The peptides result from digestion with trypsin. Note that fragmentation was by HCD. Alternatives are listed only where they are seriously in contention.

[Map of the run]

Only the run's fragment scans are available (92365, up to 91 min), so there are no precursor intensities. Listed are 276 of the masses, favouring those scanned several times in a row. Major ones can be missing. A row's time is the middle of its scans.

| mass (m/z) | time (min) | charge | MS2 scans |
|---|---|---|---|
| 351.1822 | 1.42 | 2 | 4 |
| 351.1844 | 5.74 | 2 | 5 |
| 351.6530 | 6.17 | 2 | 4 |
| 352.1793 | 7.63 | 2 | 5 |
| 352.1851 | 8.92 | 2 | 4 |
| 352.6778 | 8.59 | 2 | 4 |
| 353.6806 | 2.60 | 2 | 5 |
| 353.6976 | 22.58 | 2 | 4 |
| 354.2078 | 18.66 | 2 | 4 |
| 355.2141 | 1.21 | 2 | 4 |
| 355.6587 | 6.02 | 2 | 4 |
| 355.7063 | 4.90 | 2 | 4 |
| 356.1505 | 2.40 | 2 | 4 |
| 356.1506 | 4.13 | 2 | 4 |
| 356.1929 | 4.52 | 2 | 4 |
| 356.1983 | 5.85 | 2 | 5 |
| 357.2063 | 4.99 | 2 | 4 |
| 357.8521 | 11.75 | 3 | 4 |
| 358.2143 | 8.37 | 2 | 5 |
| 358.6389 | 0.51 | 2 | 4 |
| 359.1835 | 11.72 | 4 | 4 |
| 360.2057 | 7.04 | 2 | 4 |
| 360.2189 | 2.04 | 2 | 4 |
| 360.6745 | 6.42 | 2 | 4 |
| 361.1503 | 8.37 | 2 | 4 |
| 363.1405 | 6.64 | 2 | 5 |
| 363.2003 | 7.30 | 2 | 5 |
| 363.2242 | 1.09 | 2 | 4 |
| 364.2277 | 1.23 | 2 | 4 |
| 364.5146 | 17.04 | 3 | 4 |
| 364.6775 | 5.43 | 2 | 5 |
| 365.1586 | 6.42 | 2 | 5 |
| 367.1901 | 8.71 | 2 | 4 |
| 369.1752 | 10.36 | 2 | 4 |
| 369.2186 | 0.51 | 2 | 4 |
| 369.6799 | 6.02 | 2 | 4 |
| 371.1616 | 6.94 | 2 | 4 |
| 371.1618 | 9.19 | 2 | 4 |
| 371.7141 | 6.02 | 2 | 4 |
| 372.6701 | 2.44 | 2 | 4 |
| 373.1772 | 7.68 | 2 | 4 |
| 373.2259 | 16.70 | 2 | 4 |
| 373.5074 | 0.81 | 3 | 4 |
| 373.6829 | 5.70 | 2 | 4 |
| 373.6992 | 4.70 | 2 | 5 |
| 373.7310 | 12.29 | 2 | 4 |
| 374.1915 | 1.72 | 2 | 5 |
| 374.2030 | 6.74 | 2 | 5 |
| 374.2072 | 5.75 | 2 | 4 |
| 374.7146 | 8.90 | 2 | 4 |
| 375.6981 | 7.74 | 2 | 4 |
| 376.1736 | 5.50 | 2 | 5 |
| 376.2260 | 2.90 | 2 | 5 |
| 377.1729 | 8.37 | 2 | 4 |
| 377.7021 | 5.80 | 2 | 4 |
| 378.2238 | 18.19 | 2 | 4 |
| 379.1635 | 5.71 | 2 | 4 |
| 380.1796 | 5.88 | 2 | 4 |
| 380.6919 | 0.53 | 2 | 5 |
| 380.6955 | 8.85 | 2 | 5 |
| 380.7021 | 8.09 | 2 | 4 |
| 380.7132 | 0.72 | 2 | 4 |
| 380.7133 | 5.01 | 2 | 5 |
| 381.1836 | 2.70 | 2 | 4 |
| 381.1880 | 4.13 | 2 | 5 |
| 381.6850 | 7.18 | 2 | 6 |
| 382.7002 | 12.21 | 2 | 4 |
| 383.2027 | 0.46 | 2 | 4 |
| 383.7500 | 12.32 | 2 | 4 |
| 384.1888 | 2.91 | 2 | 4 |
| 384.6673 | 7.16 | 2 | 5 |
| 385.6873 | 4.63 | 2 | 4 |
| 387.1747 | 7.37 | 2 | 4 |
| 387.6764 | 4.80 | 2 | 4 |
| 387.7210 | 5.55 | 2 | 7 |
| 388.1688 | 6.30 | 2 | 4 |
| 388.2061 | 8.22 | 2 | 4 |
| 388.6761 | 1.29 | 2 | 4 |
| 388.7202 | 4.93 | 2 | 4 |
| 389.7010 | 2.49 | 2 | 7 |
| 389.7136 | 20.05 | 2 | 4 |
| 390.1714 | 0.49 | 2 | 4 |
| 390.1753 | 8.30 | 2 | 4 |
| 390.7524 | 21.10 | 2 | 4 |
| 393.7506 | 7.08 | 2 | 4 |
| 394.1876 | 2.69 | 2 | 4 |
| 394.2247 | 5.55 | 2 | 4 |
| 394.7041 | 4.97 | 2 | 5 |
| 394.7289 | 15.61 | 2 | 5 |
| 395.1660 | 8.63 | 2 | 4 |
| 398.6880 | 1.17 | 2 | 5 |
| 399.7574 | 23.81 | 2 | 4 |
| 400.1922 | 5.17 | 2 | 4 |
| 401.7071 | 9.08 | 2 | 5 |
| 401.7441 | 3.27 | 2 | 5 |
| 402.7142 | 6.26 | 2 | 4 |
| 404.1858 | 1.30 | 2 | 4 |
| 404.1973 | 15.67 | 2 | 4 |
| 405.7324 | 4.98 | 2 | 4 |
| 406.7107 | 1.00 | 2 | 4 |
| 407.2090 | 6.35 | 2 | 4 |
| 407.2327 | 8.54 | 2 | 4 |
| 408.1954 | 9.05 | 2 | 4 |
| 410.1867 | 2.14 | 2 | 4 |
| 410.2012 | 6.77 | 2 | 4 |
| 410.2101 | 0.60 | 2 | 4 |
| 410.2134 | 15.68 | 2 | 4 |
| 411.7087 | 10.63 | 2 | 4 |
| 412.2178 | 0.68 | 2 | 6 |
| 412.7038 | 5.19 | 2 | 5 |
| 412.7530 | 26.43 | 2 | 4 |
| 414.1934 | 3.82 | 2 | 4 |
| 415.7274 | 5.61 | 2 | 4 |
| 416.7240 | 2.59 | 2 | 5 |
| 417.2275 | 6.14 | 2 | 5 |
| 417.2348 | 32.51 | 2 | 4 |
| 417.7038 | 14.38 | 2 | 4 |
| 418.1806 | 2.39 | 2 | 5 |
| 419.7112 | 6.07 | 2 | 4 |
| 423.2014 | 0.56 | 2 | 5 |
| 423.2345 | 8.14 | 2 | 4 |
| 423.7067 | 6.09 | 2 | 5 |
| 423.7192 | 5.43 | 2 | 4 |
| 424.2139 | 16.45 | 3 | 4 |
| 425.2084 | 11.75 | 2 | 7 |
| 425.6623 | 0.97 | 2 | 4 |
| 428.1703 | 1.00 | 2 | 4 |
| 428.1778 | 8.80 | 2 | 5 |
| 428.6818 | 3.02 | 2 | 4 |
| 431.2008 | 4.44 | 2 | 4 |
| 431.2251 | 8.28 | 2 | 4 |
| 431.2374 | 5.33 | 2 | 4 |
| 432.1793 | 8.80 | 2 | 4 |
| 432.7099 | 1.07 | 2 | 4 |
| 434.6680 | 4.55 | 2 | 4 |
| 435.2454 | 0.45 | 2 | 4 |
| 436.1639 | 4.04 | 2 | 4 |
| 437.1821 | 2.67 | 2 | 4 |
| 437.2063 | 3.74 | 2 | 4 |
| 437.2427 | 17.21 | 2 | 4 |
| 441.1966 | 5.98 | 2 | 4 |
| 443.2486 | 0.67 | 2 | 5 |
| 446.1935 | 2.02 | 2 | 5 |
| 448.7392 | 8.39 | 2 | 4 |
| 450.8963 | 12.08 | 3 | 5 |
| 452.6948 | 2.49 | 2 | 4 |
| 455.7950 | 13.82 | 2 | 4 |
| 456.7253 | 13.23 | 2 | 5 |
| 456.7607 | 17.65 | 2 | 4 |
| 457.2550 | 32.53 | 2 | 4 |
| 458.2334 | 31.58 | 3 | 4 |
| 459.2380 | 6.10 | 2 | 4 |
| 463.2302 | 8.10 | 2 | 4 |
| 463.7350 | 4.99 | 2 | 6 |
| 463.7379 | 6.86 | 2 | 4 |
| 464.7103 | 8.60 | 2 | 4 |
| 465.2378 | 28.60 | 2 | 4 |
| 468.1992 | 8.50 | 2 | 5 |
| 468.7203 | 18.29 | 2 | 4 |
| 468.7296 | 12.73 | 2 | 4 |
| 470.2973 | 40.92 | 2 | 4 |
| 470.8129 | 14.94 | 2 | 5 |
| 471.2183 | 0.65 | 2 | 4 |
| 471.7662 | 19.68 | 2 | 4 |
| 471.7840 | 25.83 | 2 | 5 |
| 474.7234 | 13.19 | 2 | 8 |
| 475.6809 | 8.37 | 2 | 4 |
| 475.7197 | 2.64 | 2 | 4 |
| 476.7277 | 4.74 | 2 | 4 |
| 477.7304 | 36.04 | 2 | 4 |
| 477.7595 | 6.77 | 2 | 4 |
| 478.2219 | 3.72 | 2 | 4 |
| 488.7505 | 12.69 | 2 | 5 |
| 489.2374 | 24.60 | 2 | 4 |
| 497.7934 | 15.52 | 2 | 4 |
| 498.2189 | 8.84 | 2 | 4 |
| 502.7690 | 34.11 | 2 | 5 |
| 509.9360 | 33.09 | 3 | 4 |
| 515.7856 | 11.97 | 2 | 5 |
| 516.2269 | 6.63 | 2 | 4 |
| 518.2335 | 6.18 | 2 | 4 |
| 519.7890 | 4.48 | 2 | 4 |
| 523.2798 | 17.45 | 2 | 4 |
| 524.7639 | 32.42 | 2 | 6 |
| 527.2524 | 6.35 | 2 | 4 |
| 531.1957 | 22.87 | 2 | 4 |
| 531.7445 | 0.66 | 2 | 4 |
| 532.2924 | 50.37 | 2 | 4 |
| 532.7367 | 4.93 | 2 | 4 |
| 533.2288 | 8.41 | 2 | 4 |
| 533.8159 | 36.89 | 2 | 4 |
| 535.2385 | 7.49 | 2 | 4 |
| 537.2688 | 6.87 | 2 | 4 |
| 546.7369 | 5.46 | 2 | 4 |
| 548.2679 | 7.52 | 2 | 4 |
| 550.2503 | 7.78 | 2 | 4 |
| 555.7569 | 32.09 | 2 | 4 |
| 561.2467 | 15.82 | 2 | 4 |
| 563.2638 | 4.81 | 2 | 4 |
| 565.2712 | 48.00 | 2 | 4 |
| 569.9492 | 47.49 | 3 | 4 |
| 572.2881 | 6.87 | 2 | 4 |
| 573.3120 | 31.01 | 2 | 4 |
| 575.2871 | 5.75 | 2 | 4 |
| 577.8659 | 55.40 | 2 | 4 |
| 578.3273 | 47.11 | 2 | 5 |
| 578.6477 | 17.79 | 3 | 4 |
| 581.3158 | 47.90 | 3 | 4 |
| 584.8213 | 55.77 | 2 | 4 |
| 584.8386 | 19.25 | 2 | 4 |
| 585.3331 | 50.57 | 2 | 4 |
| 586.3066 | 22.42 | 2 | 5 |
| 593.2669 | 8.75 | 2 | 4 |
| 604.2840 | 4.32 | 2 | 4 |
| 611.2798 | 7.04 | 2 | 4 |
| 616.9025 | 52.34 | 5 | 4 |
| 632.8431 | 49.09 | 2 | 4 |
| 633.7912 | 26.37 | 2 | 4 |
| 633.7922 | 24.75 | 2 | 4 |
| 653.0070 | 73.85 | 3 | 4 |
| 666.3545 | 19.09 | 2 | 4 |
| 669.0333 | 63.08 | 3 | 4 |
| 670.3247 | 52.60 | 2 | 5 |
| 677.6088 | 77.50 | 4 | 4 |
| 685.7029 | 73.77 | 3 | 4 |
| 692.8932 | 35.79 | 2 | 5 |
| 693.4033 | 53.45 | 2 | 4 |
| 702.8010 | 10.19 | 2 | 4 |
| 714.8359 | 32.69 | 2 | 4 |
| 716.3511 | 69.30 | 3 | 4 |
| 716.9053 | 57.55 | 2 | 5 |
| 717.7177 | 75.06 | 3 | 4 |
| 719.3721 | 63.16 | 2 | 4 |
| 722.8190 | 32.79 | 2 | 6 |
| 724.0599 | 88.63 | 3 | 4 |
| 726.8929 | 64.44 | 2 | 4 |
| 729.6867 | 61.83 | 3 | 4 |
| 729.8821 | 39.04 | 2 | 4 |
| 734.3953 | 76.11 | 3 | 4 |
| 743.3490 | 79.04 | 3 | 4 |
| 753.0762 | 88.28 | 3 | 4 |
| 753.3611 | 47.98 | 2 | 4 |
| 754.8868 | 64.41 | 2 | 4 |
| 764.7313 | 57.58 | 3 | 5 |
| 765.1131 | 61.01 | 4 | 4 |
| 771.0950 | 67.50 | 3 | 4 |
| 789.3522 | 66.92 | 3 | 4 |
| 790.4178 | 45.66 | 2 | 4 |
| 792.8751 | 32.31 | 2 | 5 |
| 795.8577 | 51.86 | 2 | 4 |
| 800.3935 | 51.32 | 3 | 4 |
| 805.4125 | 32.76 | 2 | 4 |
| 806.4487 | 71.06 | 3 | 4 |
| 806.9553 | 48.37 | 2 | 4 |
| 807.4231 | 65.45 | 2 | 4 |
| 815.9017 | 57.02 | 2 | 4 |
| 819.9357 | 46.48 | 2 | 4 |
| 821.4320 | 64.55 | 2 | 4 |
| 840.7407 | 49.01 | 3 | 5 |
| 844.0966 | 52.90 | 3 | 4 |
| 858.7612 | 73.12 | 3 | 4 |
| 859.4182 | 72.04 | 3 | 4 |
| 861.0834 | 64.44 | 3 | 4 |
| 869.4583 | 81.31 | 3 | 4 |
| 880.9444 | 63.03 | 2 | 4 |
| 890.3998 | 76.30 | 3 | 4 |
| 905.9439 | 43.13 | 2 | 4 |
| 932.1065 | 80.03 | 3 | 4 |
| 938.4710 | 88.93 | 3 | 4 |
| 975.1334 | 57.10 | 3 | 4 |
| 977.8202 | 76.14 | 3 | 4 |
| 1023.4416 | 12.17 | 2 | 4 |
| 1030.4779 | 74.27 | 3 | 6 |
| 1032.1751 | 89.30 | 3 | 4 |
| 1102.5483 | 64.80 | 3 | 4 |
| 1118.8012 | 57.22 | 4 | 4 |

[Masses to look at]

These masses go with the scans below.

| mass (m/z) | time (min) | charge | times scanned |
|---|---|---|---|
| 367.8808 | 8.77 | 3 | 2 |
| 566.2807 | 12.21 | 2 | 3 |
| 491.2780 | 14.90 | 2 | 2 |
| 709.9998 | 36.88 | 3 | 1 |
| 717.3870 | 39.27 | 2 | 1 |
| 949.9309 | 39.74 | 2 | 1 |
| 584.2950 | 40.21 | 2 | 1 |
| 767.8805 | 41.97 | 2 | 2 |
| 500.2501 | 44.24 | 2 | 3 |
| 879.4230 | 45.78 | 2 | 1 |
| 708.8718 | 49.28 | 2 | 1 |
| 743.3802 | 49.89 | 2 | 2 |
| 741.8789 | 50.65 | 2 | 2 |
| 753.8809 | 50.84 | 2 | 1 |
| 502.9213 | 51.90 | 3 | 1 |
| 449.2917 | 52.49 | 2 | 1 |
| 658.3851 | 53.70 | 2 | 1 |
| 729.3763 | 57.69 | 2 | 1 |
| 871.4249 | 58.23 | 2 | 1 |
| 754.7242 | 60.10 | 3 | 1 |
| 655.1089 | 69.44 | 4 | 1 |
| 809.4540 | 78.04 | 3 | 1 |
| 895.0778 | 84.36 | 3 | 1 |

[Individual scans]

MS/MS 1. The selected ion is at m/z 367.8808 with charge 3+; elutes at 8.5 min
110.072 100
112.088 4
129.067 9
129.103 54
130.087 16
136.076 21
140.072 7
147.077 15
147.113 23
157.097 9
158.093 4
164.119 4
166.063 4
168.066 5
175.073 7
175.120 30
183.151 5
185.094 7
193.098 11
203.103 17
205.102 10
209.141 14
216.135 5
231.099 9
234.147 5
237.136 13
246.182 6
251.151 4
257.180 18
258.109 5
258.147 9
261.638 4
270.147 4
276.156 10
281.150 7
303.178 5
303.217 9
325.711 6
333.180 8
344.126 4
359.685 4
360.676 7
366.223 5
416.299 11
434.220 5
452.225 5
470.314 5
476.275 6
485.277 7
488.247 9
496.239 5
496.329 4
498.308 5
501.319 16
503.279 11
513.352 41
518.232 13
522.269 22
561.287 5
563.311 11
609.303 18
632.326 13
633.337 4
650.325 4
Proposed peptide: HVSQHPIKR
Estimated probability: 0.99
Peak assignments:
  175.120 y1 +R
  303.217 y2 +K
  416.299 y3 +I
  513.352 y4 +P
  257.180 y4^2
  325.711 y5^2 +H
  237.136 b2 +HV
  452.225 b4 +SQ
  158.093 y1-17
  496.329 y4-17
  434.220 b4-18
  209.141 a2
  110.072 immonium H
  112.088 immonium R-17

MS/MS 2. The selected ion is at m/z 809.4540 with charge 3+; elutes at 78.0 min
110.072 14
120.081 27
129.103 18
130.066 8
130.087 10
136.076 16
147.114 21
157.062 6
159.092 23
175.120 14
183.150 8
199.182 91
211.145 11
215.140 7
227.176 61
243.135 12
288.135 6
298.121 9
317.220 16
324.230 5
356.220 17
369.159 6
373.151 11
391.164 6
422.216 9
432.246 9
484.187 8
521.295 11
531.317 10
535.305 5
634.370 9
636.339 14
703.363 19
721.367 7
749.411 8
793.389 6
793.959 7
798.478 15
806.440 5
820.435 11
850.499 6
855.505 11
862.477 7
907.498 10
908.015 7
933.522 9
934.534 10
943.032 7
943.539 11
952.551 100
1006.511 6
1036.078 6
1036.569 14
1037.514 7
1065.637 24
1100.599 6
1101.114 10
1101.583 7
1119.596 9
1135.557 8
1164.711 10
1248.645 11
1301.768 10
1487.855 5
Proposed peptide: ILEWADIVNAHVIPGPGIVDGLK
Estimated probability: 0.99
Peak assignments:
  147.114 y1 +K
  317.220 y3 +GL
  432.246 y4 +D
  531.317 y5 +V
  798.478 y8 +PGI
  855.505 y9 +G
  952.551 y10 +P
  1065.637 y11 +I
  1164.711 y12 +V
  1301.768 y13 +H
  943.032 y19^2
  1036.078 y20^2 +W
  1100.599 y21^2 +E
  227.176 b2 +IL
  356.220 b3 +E
  129.103 y1-18
  130.087 y1-17
  934.534 y10-18
  806.440 b15-17^2
  199.182 a2
  183.150 internal IP-28
  211.145 internal IP
  215.140 internal LE-28
  243.135 internal LE
  373.151 internal WAD
  422.216 internal VNAH
  110.072 immonium H
  159.092 immonium W
  943.539 y19^2+i

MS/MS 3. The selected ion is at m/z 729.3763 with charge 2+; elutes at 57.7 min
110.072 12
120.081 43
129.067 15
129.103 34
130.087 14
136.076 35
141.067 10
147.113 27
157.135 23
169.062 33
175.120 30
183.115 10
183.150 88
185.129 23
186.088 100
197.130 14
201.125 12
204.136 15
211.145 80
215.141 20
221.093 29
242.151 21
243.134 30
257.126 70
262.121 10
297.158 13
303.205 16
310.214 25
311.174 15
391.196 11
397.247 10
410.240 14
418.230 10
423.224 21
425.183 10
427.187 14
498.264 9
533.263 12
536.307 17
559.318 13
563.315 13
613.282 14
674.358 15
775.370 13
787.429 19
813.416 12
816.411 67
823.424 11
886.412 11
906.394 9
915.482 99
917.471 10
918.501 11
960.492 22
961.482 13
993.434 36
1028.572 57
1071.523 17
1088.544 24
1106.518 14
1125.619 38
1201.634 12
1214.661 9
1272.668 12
Proposed peptide: GQALQFNYLFEK
Estimated probability: 0.99
Peak assignments:
  147.113 y1 +K
  423.224 y3 +FE
  536.307 y4 +L
  813.416 y6 +NY
  960.492 y7 +F
  1088.544 y8 +Q
  1201.634 y9 +L
  1272.668 y10 +A
  186.088 b2 +GQ
  257.126 b3 +A
  498.264 b5 +LQ
  129.103 y1-18
  130.087 y1-17
  1071.523 y8-17
  169.062 b2-17
  425.183 internal FNY
  120.081 immonium F
  136.076 immonium Y

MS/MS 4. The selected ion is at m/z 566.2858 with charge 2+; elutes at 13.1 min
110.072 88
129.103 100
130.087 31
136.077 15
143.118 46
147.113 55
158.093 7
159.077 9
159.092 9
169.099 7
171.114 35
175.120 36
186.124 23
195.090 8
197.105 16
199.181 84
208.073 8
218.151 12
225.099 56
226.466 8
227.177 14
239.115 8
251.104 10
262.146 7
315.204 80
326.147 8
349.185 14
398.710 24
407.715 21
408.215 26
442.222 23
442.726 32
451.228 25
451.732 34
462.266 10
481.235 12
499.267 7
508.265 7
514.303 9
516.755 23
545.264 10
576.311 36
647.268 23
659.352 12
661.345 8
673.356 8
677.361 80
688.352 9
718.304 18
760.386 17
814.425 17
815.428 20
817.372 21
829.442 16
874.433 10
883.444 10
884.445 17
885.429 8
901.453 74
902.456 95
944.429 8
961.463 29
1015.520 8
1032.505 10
Proposed peptide: VASNSKDDPAK
Estimated probability: 0.99
Peak assignments:
  147.113 y1 +K
  218.151 y2 +A
  315.204 y3 +P
  545.264 y5 +DD
  673.356 y6 +K
  760.386 y7 +S
  874.433 y8 +N
  961.463 y9 +S
  481.235 y9^2
  1032.505 y10 +A
  516.755 y10^2
  171.114 b2 +VA
  817.372 b8
  129.103 y1-18
  130.087 y1-17
  944.429 y9-17
  143.118 a2

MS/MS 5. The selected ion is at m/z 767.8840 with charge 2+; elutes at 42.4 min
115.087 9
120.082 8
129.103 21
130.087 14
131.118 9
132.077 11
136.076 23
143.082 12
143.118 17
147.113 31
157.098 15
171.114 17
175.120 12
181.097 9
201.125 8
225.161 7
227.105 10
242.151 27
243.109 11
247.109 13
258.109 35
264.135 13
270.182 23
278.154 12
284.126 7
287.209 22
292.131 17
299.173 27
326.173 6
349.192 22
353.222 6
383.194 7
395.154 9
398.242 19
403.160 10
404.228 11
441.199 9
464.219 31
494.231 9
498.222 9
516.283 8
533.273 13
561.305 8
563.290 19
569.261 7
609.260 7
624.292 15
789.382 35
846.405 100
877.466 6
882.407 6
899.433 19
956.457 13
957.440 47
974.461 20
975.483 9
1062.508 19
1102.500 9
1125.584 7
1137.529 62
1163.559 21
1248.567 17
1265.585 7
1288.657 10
Proposed peptide: VGLQYQGPEVDAMK
Estimated probability: 0.99
Peak assignments:
  147.113 y1 +K
  278.154 y2 +M
  349.192 y3 +A
  464.219 y4 +D
  563.290 y5 +V
  789.382 y7 +PE
  846.405 y8 +G
  974.461 y9 +Q
  1137.529 y10 +Y
  1265.585 y11 +Q
  157.098 b2 +VG
  270.182 b3 +L
  398.242 b4 +Q
  561.305 b5 +Y
  130.087 y1-17
  956.457 y9-18
  957.440 y9-17
  1248.567 y11-17
  624.292 y11-18^2
  129.103 a2
  143.118 internal GL-28
  171.114 internal GL
  227.105 internal PE
  242.151 internal LQ
  264.135 internal QY-28
  284.126 internal GPE
  292.131 internal QY
  299.173 internal GLQ
  326.173 internal PEV
  383.194 internal GPEV
  441.199 internal PEVD
  533.273 internal LQYQ
  136.076 immonium Y

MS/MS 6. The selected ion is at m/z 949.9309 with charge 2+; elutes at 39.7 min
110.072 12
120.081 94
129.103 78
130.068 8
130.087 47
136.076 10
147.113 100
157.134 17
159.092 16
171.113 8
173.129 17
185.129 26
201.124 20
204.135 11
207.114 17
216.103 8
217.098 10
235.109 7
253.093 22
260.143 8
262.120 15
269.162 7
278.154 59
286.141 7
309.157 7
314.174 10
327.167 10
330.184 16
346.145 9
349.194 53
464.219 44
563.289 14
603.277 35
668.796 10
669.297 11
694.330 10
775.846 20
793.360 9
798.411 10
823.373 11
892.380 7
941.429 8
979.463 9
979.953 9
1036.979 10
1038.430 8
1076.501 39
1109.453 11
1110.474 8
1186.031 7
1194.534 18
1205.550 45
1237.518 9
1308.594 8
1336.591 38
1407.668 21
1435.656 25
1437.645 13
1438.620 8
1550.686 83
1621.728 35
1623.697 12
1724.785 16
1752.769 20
Proposed peptide: LAEQAERYDEMVDAMK
Estimated probability: 0.99
Peak assignments:
  147.113 y1 +K
  278.154 y2 +M
  349.194 y3 +A
  464.219 y4 +D
  563.289 y5 +V
  694.330 y6 +M
  823.373 y7 +E
  793.360 y13^2
  185.129 b2 +LA
  314.174 b3 +E
  798.411 b7
  1076.501 b9 +YD
  1205.550 b10 +E
  603.277 b10^2
  1336.591 b11 +M
  668.796 b11^2
  1435.656 b12 +V
  1550.686 b13 +D
  775.846 b13^2
  1621.728 b14 +A
  1752.769 b15 +M
  129.103 y1-18
  130.087 y1-17
  260.143 y2-18
  157.134 a2
  1308.594 a11
  1407.668 a12
  941.429 precursor-17^2
  286.141 internal VDA
  346.145 internal MVD
  136.076 immonium Y
  669.297 b11^2+i

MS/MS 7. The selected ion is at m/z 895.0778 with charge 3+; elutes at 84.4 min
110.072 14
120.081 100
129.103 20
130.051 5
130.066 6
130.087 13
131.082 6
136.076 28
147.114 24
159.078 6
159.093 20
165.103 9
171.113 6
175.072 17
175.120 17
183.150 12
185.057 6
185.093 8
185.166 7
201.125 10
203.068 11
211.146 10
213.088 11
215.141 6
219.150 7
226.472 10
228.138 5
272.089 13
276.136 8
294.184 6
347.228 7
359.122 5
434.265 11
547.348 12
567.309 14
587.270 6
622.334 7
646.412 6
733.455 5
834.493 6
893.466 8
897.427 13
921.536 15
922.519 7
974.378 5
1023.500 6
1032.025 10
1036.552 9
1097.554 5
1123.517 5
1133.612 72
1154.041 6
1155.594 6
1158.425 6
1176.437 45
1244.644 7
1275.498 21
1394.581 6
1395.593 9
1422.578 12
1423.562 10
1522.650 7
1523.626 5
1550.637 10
Proposed peptide: DSSSDEGFTLDVFQPDSTSVLSSIK with a sodium ion in place of a proton (+21.982 Da); the site is not settled
Estimated probability: 0.90
Peak assignments:
  147.114 y1 +K
  347.228 y3 +SI
  434.265 y4 +S
  547.348 y5 +L
  646.412 y6 +V
  733.455 y7 +S
  834.493 y8 +T
  921.536 y9 +S
  1036.552 y10 +D
  1133.612 y11 +P
  567.309 y11^2
  1032.025 y19^2
  1154.041 y21^2 +DE
  203.068 b2 +DS
  1176.437 b11
  1275.498 b12 +V
  1422.578 b13 +F
  1550.637 b14 +Q
  129.103 y1-18
  130.087 y1-17
  1244.644 y12-17
  622.334 y12-18^2
  1023.500 y19-17^2
  185.057 b2-18
  272.089 b3-18
  359.122 b4-18
  1158.425 b11-18
  175.072 a2
  1394.581 a13
  185.093 internal PD-28
  201.125 internal LS
  213.088 internal PD
  215.141 internal TL
  276.136 internal FQ
  587.270 internal PDSTSV
  120.081 immonium F
  1395.593 a13+i

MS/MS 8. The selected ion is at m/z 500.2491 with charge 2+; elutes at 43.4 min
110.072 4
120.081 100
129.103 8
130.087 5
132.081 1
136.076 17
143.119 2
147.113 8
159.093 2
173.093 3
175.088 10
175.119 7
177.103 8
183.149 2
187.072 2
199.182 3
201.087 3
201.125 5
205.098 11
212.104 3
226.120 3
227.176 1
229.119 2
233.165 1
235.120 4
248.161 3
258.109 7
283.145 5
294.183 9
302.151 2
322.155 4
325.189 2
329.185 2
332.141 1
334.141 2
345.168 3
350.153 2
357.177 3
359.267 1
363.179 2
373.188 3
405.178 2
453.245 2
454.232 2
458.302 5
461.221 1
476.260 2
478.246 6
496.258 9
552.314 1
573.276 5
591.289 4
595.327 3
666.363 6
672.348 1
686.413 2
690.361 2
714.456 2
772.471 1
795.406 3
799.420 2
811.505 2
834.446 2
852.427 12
Proposed peptide: FGESVWFK
Estimated probability: 0.98
Peak assignments:
  147.113 y1 +K
  294.183 y2 +F
  666.363 y5 +SVW
  795.406 y6 +E
  852.427 y7 +G
  205.098 b2 +FG
  334.141 b3 +E
  129.103 y1-18
  130.087 y1-17
  177.103 a2
  187.072 internal GE
  373.188 internal SVW
  120.081 immonium F
  159.093 immonium W

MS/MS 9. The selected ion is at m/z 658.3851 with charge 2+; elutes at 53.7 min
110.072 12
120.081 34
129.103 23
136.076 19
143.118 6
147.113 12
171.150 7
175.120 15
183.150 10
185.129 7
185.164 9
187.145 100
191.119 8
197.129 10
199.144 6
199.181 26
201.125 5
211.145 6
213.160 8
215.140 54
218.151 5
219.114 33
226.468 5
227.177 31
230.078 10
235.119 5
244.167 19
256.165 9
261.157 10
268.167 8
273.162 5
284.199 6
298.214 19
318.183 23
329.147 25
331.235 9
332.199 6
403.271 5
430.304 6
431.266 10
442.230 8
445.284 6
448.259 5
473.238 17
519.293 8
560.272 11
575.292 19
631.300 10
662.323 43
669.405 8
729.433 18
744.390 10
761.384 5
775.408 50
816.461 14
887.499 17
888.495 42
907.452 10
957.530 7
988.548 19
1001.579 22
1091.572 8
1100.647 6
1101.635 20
Proposed peptide: TILTASPIAGFPK
Estimated probability: 0.99
Peak assignments:
  147.113 y1 +K
  244.167 y2 +P
  448.259 y4 +GF
  519.293 y5 +A
  729.433 y7 +PI
  816.461 y8 +S
  887.499 y9 +A
  988.548 y10 +T
  1101.635 y11 +L
  215.140 b2 +TI
  129.103 y1-18
  197.129 b2-18
  187.145 a2
  120.081 immonium F
Probably mixed in: LLALYLASPDNK/2 at m/z 659.37, with b2 227.177, y2 261.157, b3 298.214, y4 473.238, y5 560.272, y7 744.390, y8 907.452, y10 1091.572

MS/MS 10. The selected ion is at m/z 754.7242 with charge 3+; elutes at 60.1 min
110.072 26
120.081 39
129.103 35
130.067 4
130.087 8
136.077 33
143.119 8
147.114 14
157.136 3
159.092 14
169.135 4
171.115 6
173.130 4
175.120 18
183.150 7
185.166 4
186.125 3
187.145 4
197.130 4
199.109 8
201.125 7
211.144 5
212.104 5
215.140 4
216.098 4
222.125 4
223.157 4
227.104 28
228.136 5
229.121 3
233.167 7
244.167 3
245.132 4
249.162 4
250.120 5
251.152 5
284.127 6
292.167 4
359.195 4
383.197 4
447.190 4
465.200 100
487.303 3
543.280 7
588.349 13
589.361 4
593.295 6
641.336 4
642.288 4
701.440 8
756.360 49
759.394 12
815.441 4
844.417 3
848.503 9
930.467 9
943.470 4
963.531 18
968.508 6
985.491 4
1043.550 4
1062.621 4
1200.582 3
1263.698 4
Proposed peptide: KLDVSSEPETNVDFLTQLAR
Estimated probability: 0.90
Peak assignments:
  175.120 y1 +R
  487.303 y4 +QLA
  588.349 y5 +T
  701.440 y6 +L
  848.503 y7 +F
  963.531 y8 +D
  759.394 b7
  985.491 b9 +PE
  1200.582 b11 +TN
  943.470 b17-18^2
  120.081 immonium F

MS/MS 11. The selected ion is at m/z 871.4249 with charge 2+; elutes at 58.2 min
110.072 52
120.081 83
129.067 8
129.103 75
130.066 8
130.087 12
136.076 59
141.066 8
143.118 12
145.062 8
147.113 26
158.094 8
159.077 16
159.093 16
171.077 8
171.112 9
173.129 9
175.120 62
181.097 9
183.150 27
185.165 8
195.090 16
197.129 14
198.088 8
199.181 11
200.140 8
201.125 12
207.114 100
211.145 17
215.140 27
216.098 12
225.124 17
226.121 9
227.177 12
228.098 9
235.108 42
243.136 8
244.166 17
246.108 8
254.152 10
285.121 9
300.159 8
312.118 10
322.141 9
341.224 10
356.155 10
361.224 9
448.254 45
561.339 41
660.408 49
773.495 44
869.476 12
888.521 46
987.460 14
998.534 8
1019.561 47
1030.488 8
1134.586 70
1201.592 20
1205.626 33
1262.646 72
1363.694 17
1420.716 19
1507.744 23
Proposed peptide: SFSGTGADMDIVISSVR
Estimated probability: 0.99
Peak assignments:
  175.120 y1 +R
  361.224 y3 +SV
  448.254 y4 +S
  561.339 y5 +I
  660.408 y6 +V
  773.495 y7 +I
  888.521 y8 +D
  1019.561 y9 +M
  1134.586 y10 +D
  1205.626 y11 +A
  1262.646 y12 +G
  1363.694 y13 +T
  1420.716 y14 +G
  1507.744 y15 +S
  235.108 b2 +SF
  322.141 b3 +S
  158.094 y1-17
  207.114 a2
  129.067 internal GA
  141.066 internal GT-18
  145.062 internal SG
  159.077 internal GT
  173.129 internal IS-28
  198.088 internal GTG-18
  201.125 internal IS
  216.098 internal GTG
  228.098 internal SGT-18
  246.108 internal SGT
  120.081 immonium F

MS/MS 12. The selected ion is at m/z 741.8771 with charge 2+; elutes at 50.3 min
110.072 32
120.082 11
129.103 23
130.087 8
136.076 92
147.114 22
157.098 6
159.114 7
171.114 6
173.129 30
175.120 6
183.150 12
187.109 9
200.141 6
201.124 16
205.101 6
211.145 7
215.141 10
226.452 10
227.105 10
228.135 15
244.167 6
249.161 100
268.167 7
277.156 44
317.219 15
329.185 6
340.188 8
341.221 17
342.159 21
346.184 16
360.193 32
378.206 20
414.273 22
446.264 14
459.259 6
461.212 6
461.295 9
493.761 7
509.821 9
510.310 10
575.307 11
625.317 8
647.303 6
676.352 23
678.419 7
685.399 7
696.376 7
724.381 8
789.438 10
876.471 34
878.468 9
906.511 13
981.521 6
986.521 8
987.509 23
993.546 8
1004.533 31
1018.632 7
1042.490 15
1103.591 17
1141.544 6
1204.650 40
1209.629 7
Proposed peptide: VSDSTSPLWYSIK
Estimated probability: 0.90
Peak assignments:
  147.114 y1 +K
  696.376 y5
  906.511 y7 +PL
  993.546 y8 +S
  187.109 b2 +VS
  129.103 y1-18
  130.087 y1-17
  159.114 a2
  136.076 immonium Y

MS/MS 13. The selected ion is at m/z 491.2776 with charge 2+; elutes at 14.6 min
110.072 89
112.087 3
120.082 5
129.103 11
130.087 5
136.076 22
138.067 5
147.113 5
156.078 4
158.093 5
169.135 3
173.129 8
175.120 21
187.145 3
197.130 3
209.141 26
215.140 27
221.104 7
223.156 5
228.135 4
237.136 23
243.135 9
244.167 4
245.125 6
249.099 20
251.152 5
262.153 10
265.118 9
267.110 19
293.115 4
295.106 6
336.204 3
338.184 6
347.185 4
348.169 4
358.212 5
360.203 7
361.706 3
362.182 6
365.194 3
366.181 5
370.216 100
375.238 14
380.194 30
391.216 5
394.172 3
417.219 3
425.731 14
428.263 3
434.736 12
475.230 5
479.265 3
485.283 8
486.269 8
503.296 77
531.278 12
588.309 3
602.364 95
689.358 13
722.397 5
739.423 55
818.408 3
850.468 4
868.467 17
Proposed peptide: IEHVQLSR
Estimated probability: 0.99
Peak assignments:
  175.120 y1 +R
  262.153 y2 +S
  375.238 y3 +L
  503.296 y4 +Q
  602.364 y5 +V
  739.423 y6 +H
  370.216 y6^2
  868.467 y7 +E
  434.736 y7^2
  243.135 b2 +IE
  380.194 b3 +H
  479.265 b4 +V
  158.093 y1-17
  245.125 y2-17
  358.212 y3-17
  485.283 y4-18
  486.269 y4-17
  722.397 y6-17
  361.706 y6-17^2
  425.731 y7-18^2
  362.182 b3-18
  215.140 a2
  209.141 internal HV-28
  228.135 internal VQ
  237.136 internal HV
  249.099 internal EH-18
  267.110 internal EH
  348.169 internal EHV-18
  365.194 internal HVQ
  366.181 internal EHV
  110.072 immonium H
  112.087 immonium R-17

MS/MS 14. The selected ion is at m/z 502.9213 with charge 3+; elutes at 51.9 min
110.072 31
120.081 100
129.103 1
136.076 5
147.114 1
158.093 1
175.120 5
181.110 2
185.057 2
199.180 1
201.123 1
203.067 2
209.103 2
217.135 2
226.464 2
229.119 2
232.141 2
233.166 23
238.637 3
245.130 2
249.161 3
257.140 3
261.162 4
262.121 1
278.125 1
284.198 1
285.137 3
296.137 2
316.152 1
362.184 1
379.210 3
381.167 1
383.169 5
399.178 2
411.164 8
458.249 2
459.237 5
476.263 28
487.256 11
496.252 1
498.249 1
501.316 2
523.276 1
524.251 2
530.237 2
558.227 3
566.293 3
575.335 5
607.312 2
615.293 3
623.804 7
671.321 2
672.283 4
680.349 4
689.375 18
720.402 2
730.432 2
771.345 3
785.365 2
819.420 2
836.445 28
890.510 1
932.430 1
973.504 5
Proposed peptide: FLDSAHFNVPFGR
Estimated probability: 0.99
Peak assignments:
  175.120 y1 +R
  232.141 y2 +G
  379.210 y3 +F
  476.263 y4 +P
  238.637 y4^2
  575.335 y5 +V
  689.375 y6 +N
  836.445 y7 +F
  973.504 y8 +H
  487.256 y8^2
  566.293 y10^2 +SA
  623.804 y11^2 +D
  680.349 y12^2 +L
  261.162 b2 +FL
  671.321 b6
  932.430 b8 +FN
  158.093 y1-17
  362.184 y3-17
  459.237 y4-17
  819.420 y7-17
  615.293 y11-17^2
  233.166 a2
  181.110 internal AH-28
  185.057 internal DS-18
  201.123 internal LD-28
  203.067 internal DS
  209.103 internal AH
  217.135 internal PF-28
  229.119 internal LD
  245.130 internal PF
  257.140 internal HF-28
  262.121 internal FN
  278.125 internal SAH-18
  285.137 internal HF
  296.137 internal SAH
  316.152 internal LDS
  399.178 internal HFN
  411.164 internal DSAH
  498.249 internal HFNV
  110.072 immonium H
  120.081 immonium F

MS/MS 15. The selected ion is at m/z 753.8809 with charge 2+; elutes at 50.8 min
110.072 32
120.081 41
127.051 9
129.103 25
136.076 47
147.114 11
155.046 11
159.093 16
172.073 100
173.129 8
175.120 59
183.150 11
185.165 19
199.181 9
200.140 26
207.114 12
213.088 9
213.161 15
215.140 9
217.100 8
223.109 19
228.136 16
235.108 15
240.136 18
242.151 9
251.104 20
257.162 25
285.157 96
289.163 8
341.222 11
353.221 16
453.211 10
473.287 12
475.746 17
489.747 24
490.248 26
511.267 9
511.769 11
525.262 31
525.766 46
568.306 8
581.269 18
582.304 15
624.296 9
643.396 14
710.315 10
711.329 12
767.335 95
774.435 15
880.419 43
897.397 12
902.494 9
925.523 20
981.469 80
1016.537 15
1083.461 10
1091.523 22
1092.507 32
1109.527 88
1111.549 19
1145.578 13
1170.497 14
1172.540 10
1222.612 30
Proposed peptide: GNLLQTIGEQYDR
Estimated probability: 0.99
Peak assignments:
  175.120 y1 +R
  453.211 y3 +YD
  581.269 y4 +Q
  710.315 y5 +E
  767.335 y6 +G
  880.419 y7 +I
  981.469 y8 +T
  1109.527 y9 +Q
  1222.612 y10 +L
  172.073 b2 +GN
  285.157 b3 +L
  1091.523 y9-18
  1092.507 y9-17
  155.046 b2-17
  257.162 a3
  200.140 internal NL-28
  215.140 internal TI
  228.136 internal NL
  242.151 internal LQ
  341.222 internal NLL
  136.076 immonium Y
Probably mixed in: SYLENQMAVALGGR/2 at m/z 754.88, with b2 251.104, y3 289.163, y5 473.287, y7 643.396, y8 774.435, y9 902.494, y10 1016.537, y11 1145.578

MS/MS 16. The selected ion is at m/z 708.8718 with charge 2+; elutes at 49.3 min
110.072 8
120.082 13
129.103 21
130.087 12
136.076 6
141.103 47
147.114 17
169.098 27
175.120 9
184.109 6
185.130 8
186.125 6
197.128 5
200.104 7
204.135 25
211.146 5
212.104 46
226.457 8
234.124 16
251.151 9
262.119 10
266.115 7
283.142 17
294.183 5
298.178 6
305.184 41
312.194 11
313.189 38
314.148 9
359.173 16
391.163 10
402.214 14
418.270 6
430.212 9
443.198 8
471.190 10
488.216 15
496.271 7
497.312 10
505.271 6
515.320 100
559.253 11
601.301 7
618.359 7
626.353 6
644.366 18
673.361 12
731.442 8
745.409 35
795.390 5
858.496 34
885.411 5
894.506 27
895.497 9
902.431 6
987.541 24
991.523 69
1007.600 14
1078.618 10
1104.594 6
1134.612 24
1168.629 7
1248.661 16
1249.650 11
Proposed peptide: APNFELTEPLTGK
Estimated probability: 0.99
Peak assignments:
  147.114 y1 +K
  204.135 y2 +G
  305.184 y3 +T
  418.270 y4 +L
  515.320 y5 +P
  644.366 y6 +E
  745.409 y7 +T
  858.496 y8 +L
  987.541 y9 +E
  1134.612 y10 +F
  1248.661 y11 +N
  673.361 y12^2 +P
  169.098 b2 +AP
  283.142 b3 +N
  430.212 b4 +F
  559.253 b5 +E
  902.431 b8 +LTE
  129.103 y1-18
  130.087 y1-17
  186.125 y2-18
  497.312 y5-18
  626.353 y6-18
  266.115 b3-17
  885.411 b8-17
  141.103 a2
  402.214 a4
  184.109 internal PN-28
  211.146 internal PL
  212.104 internal PN
  234.124 internal NF-28
  262.119 internal NF
  294.183 internal PLT-18
  312.194 internal PLT
  359.173 internal PNF
  391.163 internal NFE
  488.216 internal PNFE
  601.301 internal PNFEL
  120.082 immonium F

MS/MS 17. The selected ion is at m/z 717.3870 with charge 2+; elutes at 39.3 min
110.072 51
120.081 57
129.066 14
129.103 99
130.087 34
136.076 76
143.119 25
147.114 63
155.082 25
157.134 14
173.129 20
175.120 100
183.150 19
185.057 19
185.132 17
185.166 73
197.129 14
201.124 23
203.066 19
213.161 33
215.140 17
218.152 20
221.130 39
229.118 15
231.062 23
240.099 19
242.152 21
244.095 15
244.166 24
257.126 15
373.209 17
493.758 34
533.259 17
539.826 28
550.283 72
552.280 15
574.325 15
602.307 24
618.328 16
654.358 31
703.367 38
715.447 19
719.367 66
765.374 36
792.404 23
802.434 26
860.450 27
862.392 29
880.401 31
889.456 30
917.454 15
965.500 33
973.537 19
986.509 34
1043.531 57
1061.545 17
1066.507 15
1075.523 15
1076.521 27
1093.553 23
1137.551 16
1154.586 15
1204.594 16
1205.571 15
Proposed peptide: VLQQYVENELAK
Estimated probability: 0.99
Peak assignments:
  147.114 y1 +K
  218.152 y2 +A
  574.325 y5 +NEL
  703.367 y6 +E
  802.434 y7 +V
  965.500 y8 +Y
  1093.553 y9 +Q
  213.161 b2 +VL
  860.450 b7
  129.103 y1-18
  130.087 y1-17
  201.124 y2-17
  1076.521 y9-17
  1204.594 y10-17
  602.307 y10-18^2
  185.166 a2
  136.076 immonium Y

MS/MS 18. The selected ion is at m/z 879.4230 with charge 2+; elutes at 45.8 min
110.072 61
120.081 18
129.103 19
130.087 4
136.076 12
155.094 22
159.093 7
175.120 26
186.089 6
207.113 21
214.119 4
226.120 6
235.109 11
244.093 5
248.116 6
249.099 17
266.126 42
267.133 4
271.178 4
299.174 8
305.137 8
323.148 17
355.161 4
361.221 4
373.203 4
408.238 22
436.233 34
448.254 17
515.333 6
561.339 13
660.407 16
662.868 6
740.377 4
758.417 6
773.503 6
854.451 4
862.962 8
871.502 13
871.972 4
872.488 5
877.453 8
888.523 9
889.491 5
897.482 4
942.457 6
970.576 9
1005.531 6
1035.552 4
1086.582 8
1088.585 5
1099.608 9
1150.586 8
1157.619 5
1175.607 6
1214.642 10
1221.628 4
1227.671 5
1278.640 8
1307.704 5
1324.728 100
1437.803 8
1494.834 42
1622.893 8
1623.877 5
Against scan 11, this peptide measures about 16.00 Da heavier. Shared peaks include that scan's b2, y1, y3, y4, y5, y6 and y8. Shifted by that mass: that scan's y9 to 1035.552, y10 to 1150.586, y11 to 1221.628, y12 to 1278.640.
Proposed peptide: SFSGTGADM[+15.9949]DIVISSVR
Estimated probability: 0.99
Peak assignments:
  175.120 y1 +R
  361.221 y3 +SV
  448.254 y4 +S
  561.339 y5 +I
  660.407 y6 +V
  888.523 y8 +DI
  1035.552 y9 +M[+15.9949]
  1150.586 y10 +D
  1221.628 y11 +A
  1278.640 y12 +G
  235.109 b2 +SF
  871.502 y8-17
  1086.582 y10-64
  1157.619 y11-64
  1214.642 y12-64
  207.113 a2
  244.093 internal GAD
  120.081 immonium F

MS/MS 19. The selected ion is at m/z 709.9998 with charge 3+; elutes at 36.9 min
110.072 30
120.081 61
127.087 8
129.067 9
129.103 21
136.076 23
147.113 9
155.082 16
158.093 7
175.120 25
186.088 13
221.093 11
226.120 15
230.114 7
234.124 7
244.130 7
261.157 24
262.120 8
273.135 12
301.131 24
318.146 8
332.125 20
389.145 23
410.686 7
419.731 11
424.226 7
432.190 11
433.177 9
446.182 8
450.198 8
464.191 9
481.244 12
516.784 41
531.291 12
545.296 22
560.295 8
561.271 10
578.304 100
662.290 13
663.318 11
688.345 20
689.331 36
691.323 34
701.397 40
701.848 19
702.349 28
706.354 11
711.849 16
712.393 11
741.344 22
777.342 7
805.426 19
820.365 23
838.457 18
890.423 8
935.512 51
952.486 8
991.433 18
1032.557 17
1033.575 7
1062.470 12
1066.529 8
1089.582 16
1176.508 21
Proposed peptide: HYYNLEGGGANFVQPGYNK
Estimated probability: 0.99
Peak assignments:
  147.113 y1 +K
  261.157 y2 +N
  424.226 y3 +Y
  481.244 y4 +G
  578.304 y5 +P
  706.354 y6 +Q
  805.426 y7 +V
  952.486 y8 +F
  1066.529 y9 +N
  301.131 b2 +HY
  464.191 b3 +Y
  691.323 b5 +NL
  820.365 b6 +E
  410.686 b6^2
  991.433 b9 +GGG
  1062.470 b10 +A
  1176.508 b11 +N
  662.290 b12^2 +F
  129.103 y1-18
  244.130 y2-17
  561.271 y5-17
  689.331 y6-17
  446.182 b3-18
  273.135 a2
  127.087 internal PG-28
  129.067 internal GA
  155.082 internal PG
  158.093 internal AN-28
  186.088 internal AN
  221.093 internal GY
  226.120 internal QP
  234.124 internal NF-28
  262.120 internal NF
  318.146 internal PGY
  432.190 internal PGYN
  110.072 immonium H
  120.081 immonium F
  136.076 immonium Y

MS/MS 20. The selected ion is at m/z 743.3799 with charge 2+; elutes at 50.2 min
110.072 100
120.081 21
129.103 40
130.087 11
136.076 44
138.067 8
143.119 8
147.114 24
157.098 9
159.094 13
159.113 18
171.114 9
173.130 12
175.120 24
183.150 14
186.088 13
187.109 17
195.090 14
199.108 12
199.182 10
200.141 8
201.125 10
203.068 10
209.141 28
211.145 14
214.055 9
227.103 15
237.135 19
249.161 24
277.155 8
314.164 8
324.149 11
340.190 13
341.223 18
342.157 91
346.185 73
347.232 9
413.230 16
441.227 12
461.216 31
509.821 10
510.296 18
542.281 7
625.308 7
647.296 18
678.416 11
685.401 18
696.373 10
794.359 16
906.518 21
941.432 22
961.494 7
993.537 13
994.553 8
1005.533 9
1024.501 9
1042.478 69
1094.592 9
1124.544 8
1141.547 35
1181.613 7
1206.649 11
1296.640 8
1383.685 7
Proposed peptide: VSDSTSPLWYSIK at M+3
Estimated probability: 0.99
Peak assignments:
  147.114 y1 +K
  347.232 y3 +SI
  510.296 y4 +Y
  696.373 y5 +W
  906.518 y7 +PL
  993.537 y8 +S
  1094.592 y9 +T
  1181.613 y10 +S
  1296.640 y11 +D
  1383.685 y12 +S
  187.109 b2 +VS
  129.103 y1-18
  130.087 y1-17
  159.113 a2
  136.076 immonium Y
  159.094 immonium W

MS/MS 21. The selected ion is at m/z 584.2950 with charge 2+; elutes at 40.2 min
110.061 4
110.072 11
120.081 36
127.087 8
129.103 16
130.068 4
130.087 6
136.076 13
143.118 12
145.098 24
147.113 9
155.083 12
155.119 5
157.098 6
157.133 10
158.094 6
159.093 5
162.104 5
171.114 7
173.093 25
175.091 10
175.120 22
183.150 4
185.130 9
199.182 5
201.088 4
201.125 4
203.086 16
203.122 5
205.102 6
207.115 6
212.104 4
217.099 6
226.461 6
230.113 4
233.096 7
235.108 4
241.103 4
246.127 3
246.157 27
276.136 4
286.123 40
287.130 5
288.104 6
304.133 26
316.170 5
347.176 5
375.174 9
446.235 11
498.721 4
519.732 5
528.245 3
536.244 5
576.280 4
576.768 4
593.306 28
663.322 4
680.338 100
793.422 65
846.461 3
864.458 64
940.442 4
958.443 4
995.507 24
Proposed peptide: ATMALSFAEAR
Estimated probability: 0.99
Peak assignments:
  175.120 y1 +R
  246.157 y2 +A
  446.235 y4 +AE
  593.306 y5 +F
  680.338 y6 +S
  793.422 y7 +L
  864.458 y8 +A
  995.507 y9 +M
  173.093 b2 +AT
  304.133 b3 +M
  375.174 b4 +A
  158.094 y1-17
  576.280 y5-17
  155.083 b2-18
  286.123 b3-18
  145.098 a2
  276.136 a3
  347.176 a4
  157.133 internal AL-28
  175.091 internal MA-28
  185.130 internal AL
  201.088 internal AE
  201.125 internal LS
  203.086 internal MA
  205.102 internal TM-28
  207.115 internal SF-28
  217.099 internal SF-18
  233.096 internal TM
  235.108 internal SF
  316.170 internal MAL
  120.081 immonium F

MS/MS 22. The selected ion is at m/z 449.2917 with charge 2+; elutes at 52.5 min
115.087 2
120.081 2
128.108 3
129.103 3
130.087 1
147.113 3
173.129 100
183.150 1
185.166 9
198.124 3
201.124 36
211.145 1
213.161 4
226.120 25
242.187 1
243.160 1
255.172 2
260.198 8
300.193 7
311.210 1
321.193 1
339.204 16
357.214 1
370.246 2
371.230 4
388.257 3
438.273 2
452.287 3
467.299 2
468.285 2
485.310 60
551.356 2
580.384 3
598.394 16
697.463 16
Proposed peptide: SLVLPQLK
Estimated probability: 0.99
Peak assignments:
  147.113 y1 +K
  260.198 y2 +L
  388.257 y3 +Q
  485.310 y4 +P
  243.160 y4^2
  598.394 y5 +L
  697.463 y6 +V
  201.124 b2 +SL
  300.193 b3 +V
  129.103 y1-18
  130.087 y1-17
  242.187 y2-18
  370.246 y3-18
  371.230 y3-17
  467.299 y4-18
  468.285 y4-17
  173.129 a2
  183.150 internal LP-28
  185.166 internal LV-28
  198.124 internal PQ-28
  211.145 internal LP
  213.161 internal LV
  226.120 internal PQ
  339.204 internal LPQ
  438.273 internal VLPQ
  452.287 internal LPQL

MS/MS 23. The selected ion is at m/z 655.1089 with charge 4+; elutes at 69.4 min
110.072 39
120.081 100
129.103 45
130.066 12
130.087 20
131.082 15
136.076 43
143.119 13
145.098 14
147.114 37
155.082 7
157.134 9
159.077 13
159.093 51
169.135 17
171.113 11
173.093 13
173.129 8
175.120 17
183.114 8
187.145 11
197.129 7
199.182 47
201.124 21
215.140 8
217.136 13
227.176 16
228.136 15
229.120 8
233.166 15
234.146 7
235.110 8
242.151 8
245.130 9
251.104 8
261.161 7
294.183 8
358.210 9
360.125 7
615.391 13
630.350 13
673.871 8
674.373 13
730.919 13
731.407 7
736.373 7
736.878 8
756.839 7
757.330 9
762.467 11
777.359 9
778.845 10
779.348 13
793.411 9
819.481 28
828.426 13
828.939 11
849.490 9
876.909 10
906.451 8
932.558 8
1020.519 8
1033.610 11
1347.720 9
Proposed peptide: TALAHPYFDREGLLALSFIQNLK
Estimated probability: 0.90
Peak assignments:
  147.114 y1 +K
  615.391 y5
  849.490 y7 +SF
  1033.610 y9 +AL
  173.093 b2 +TA
  736.373 b13^2
  129.103 y1-18
  130.087 y1-17
  155.082 b2-18
  145.098 a2
  110.072 immonium H
  120.081 immonium F
  136.076 immonium Y
  736.878 b13^2+i

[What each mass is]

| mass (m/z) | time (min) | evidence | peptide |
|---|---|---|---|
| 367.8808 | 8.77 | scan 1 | HVSQHPIKR |
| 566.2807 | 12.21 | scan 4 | VASNSKDDPAK |
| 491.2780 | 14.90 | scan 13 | IEHVQLSR |
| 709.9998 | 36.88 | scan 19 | HYYNLEGGGANFVQPGYNK |
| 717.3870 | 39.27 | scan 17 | VLQQYVENELAK |
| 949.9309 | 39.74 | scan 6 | LAEQAERYDEMVDAMK |
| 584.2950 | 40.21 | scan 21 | ATMALSFAEAR |
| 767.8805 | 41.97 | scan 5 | VGLQYQGPEVDAMK |
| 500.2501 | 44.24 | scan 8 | FGESVWFK |
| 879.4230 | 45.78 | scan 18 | SFSGTGADM[+15.9949]DIVISSVR |
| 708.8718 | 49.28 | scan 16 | APNFELTEPLTGK |
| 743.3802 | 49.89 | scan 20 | VSDSTSPLWYSIK at M+3 |
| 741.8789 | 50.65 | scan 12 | VSDSTSPLWYSIK |
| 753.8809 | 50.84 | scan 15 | GNLLQTIGEQYDR |
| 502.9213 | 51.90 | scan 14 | FLDSAHFNVPFGR |
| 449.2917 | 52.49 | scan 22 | SLVLPQLK |
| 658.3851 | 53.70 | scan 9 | TILTASPIAGFPK |
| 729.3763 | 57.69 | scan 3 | GQALQFNYLFEK |
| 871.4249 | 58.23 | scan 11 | SFSGTGADMDIVISSVR |
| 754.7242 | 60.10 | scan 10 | KLDVSSEPETNVDFLTQLAR |
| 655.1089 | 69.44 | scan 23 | TALAHPYFDREGLLALSFIQNLK |
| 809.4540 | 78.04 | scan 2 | ILEWADIVNAHVIPGPGIVDGLK |
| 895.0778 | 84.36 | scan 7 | DSSSDEGFTLDVFQPDSTSVLSSIK with a sodium ion in place of a proton (+21.982 Da) (unlocalised) |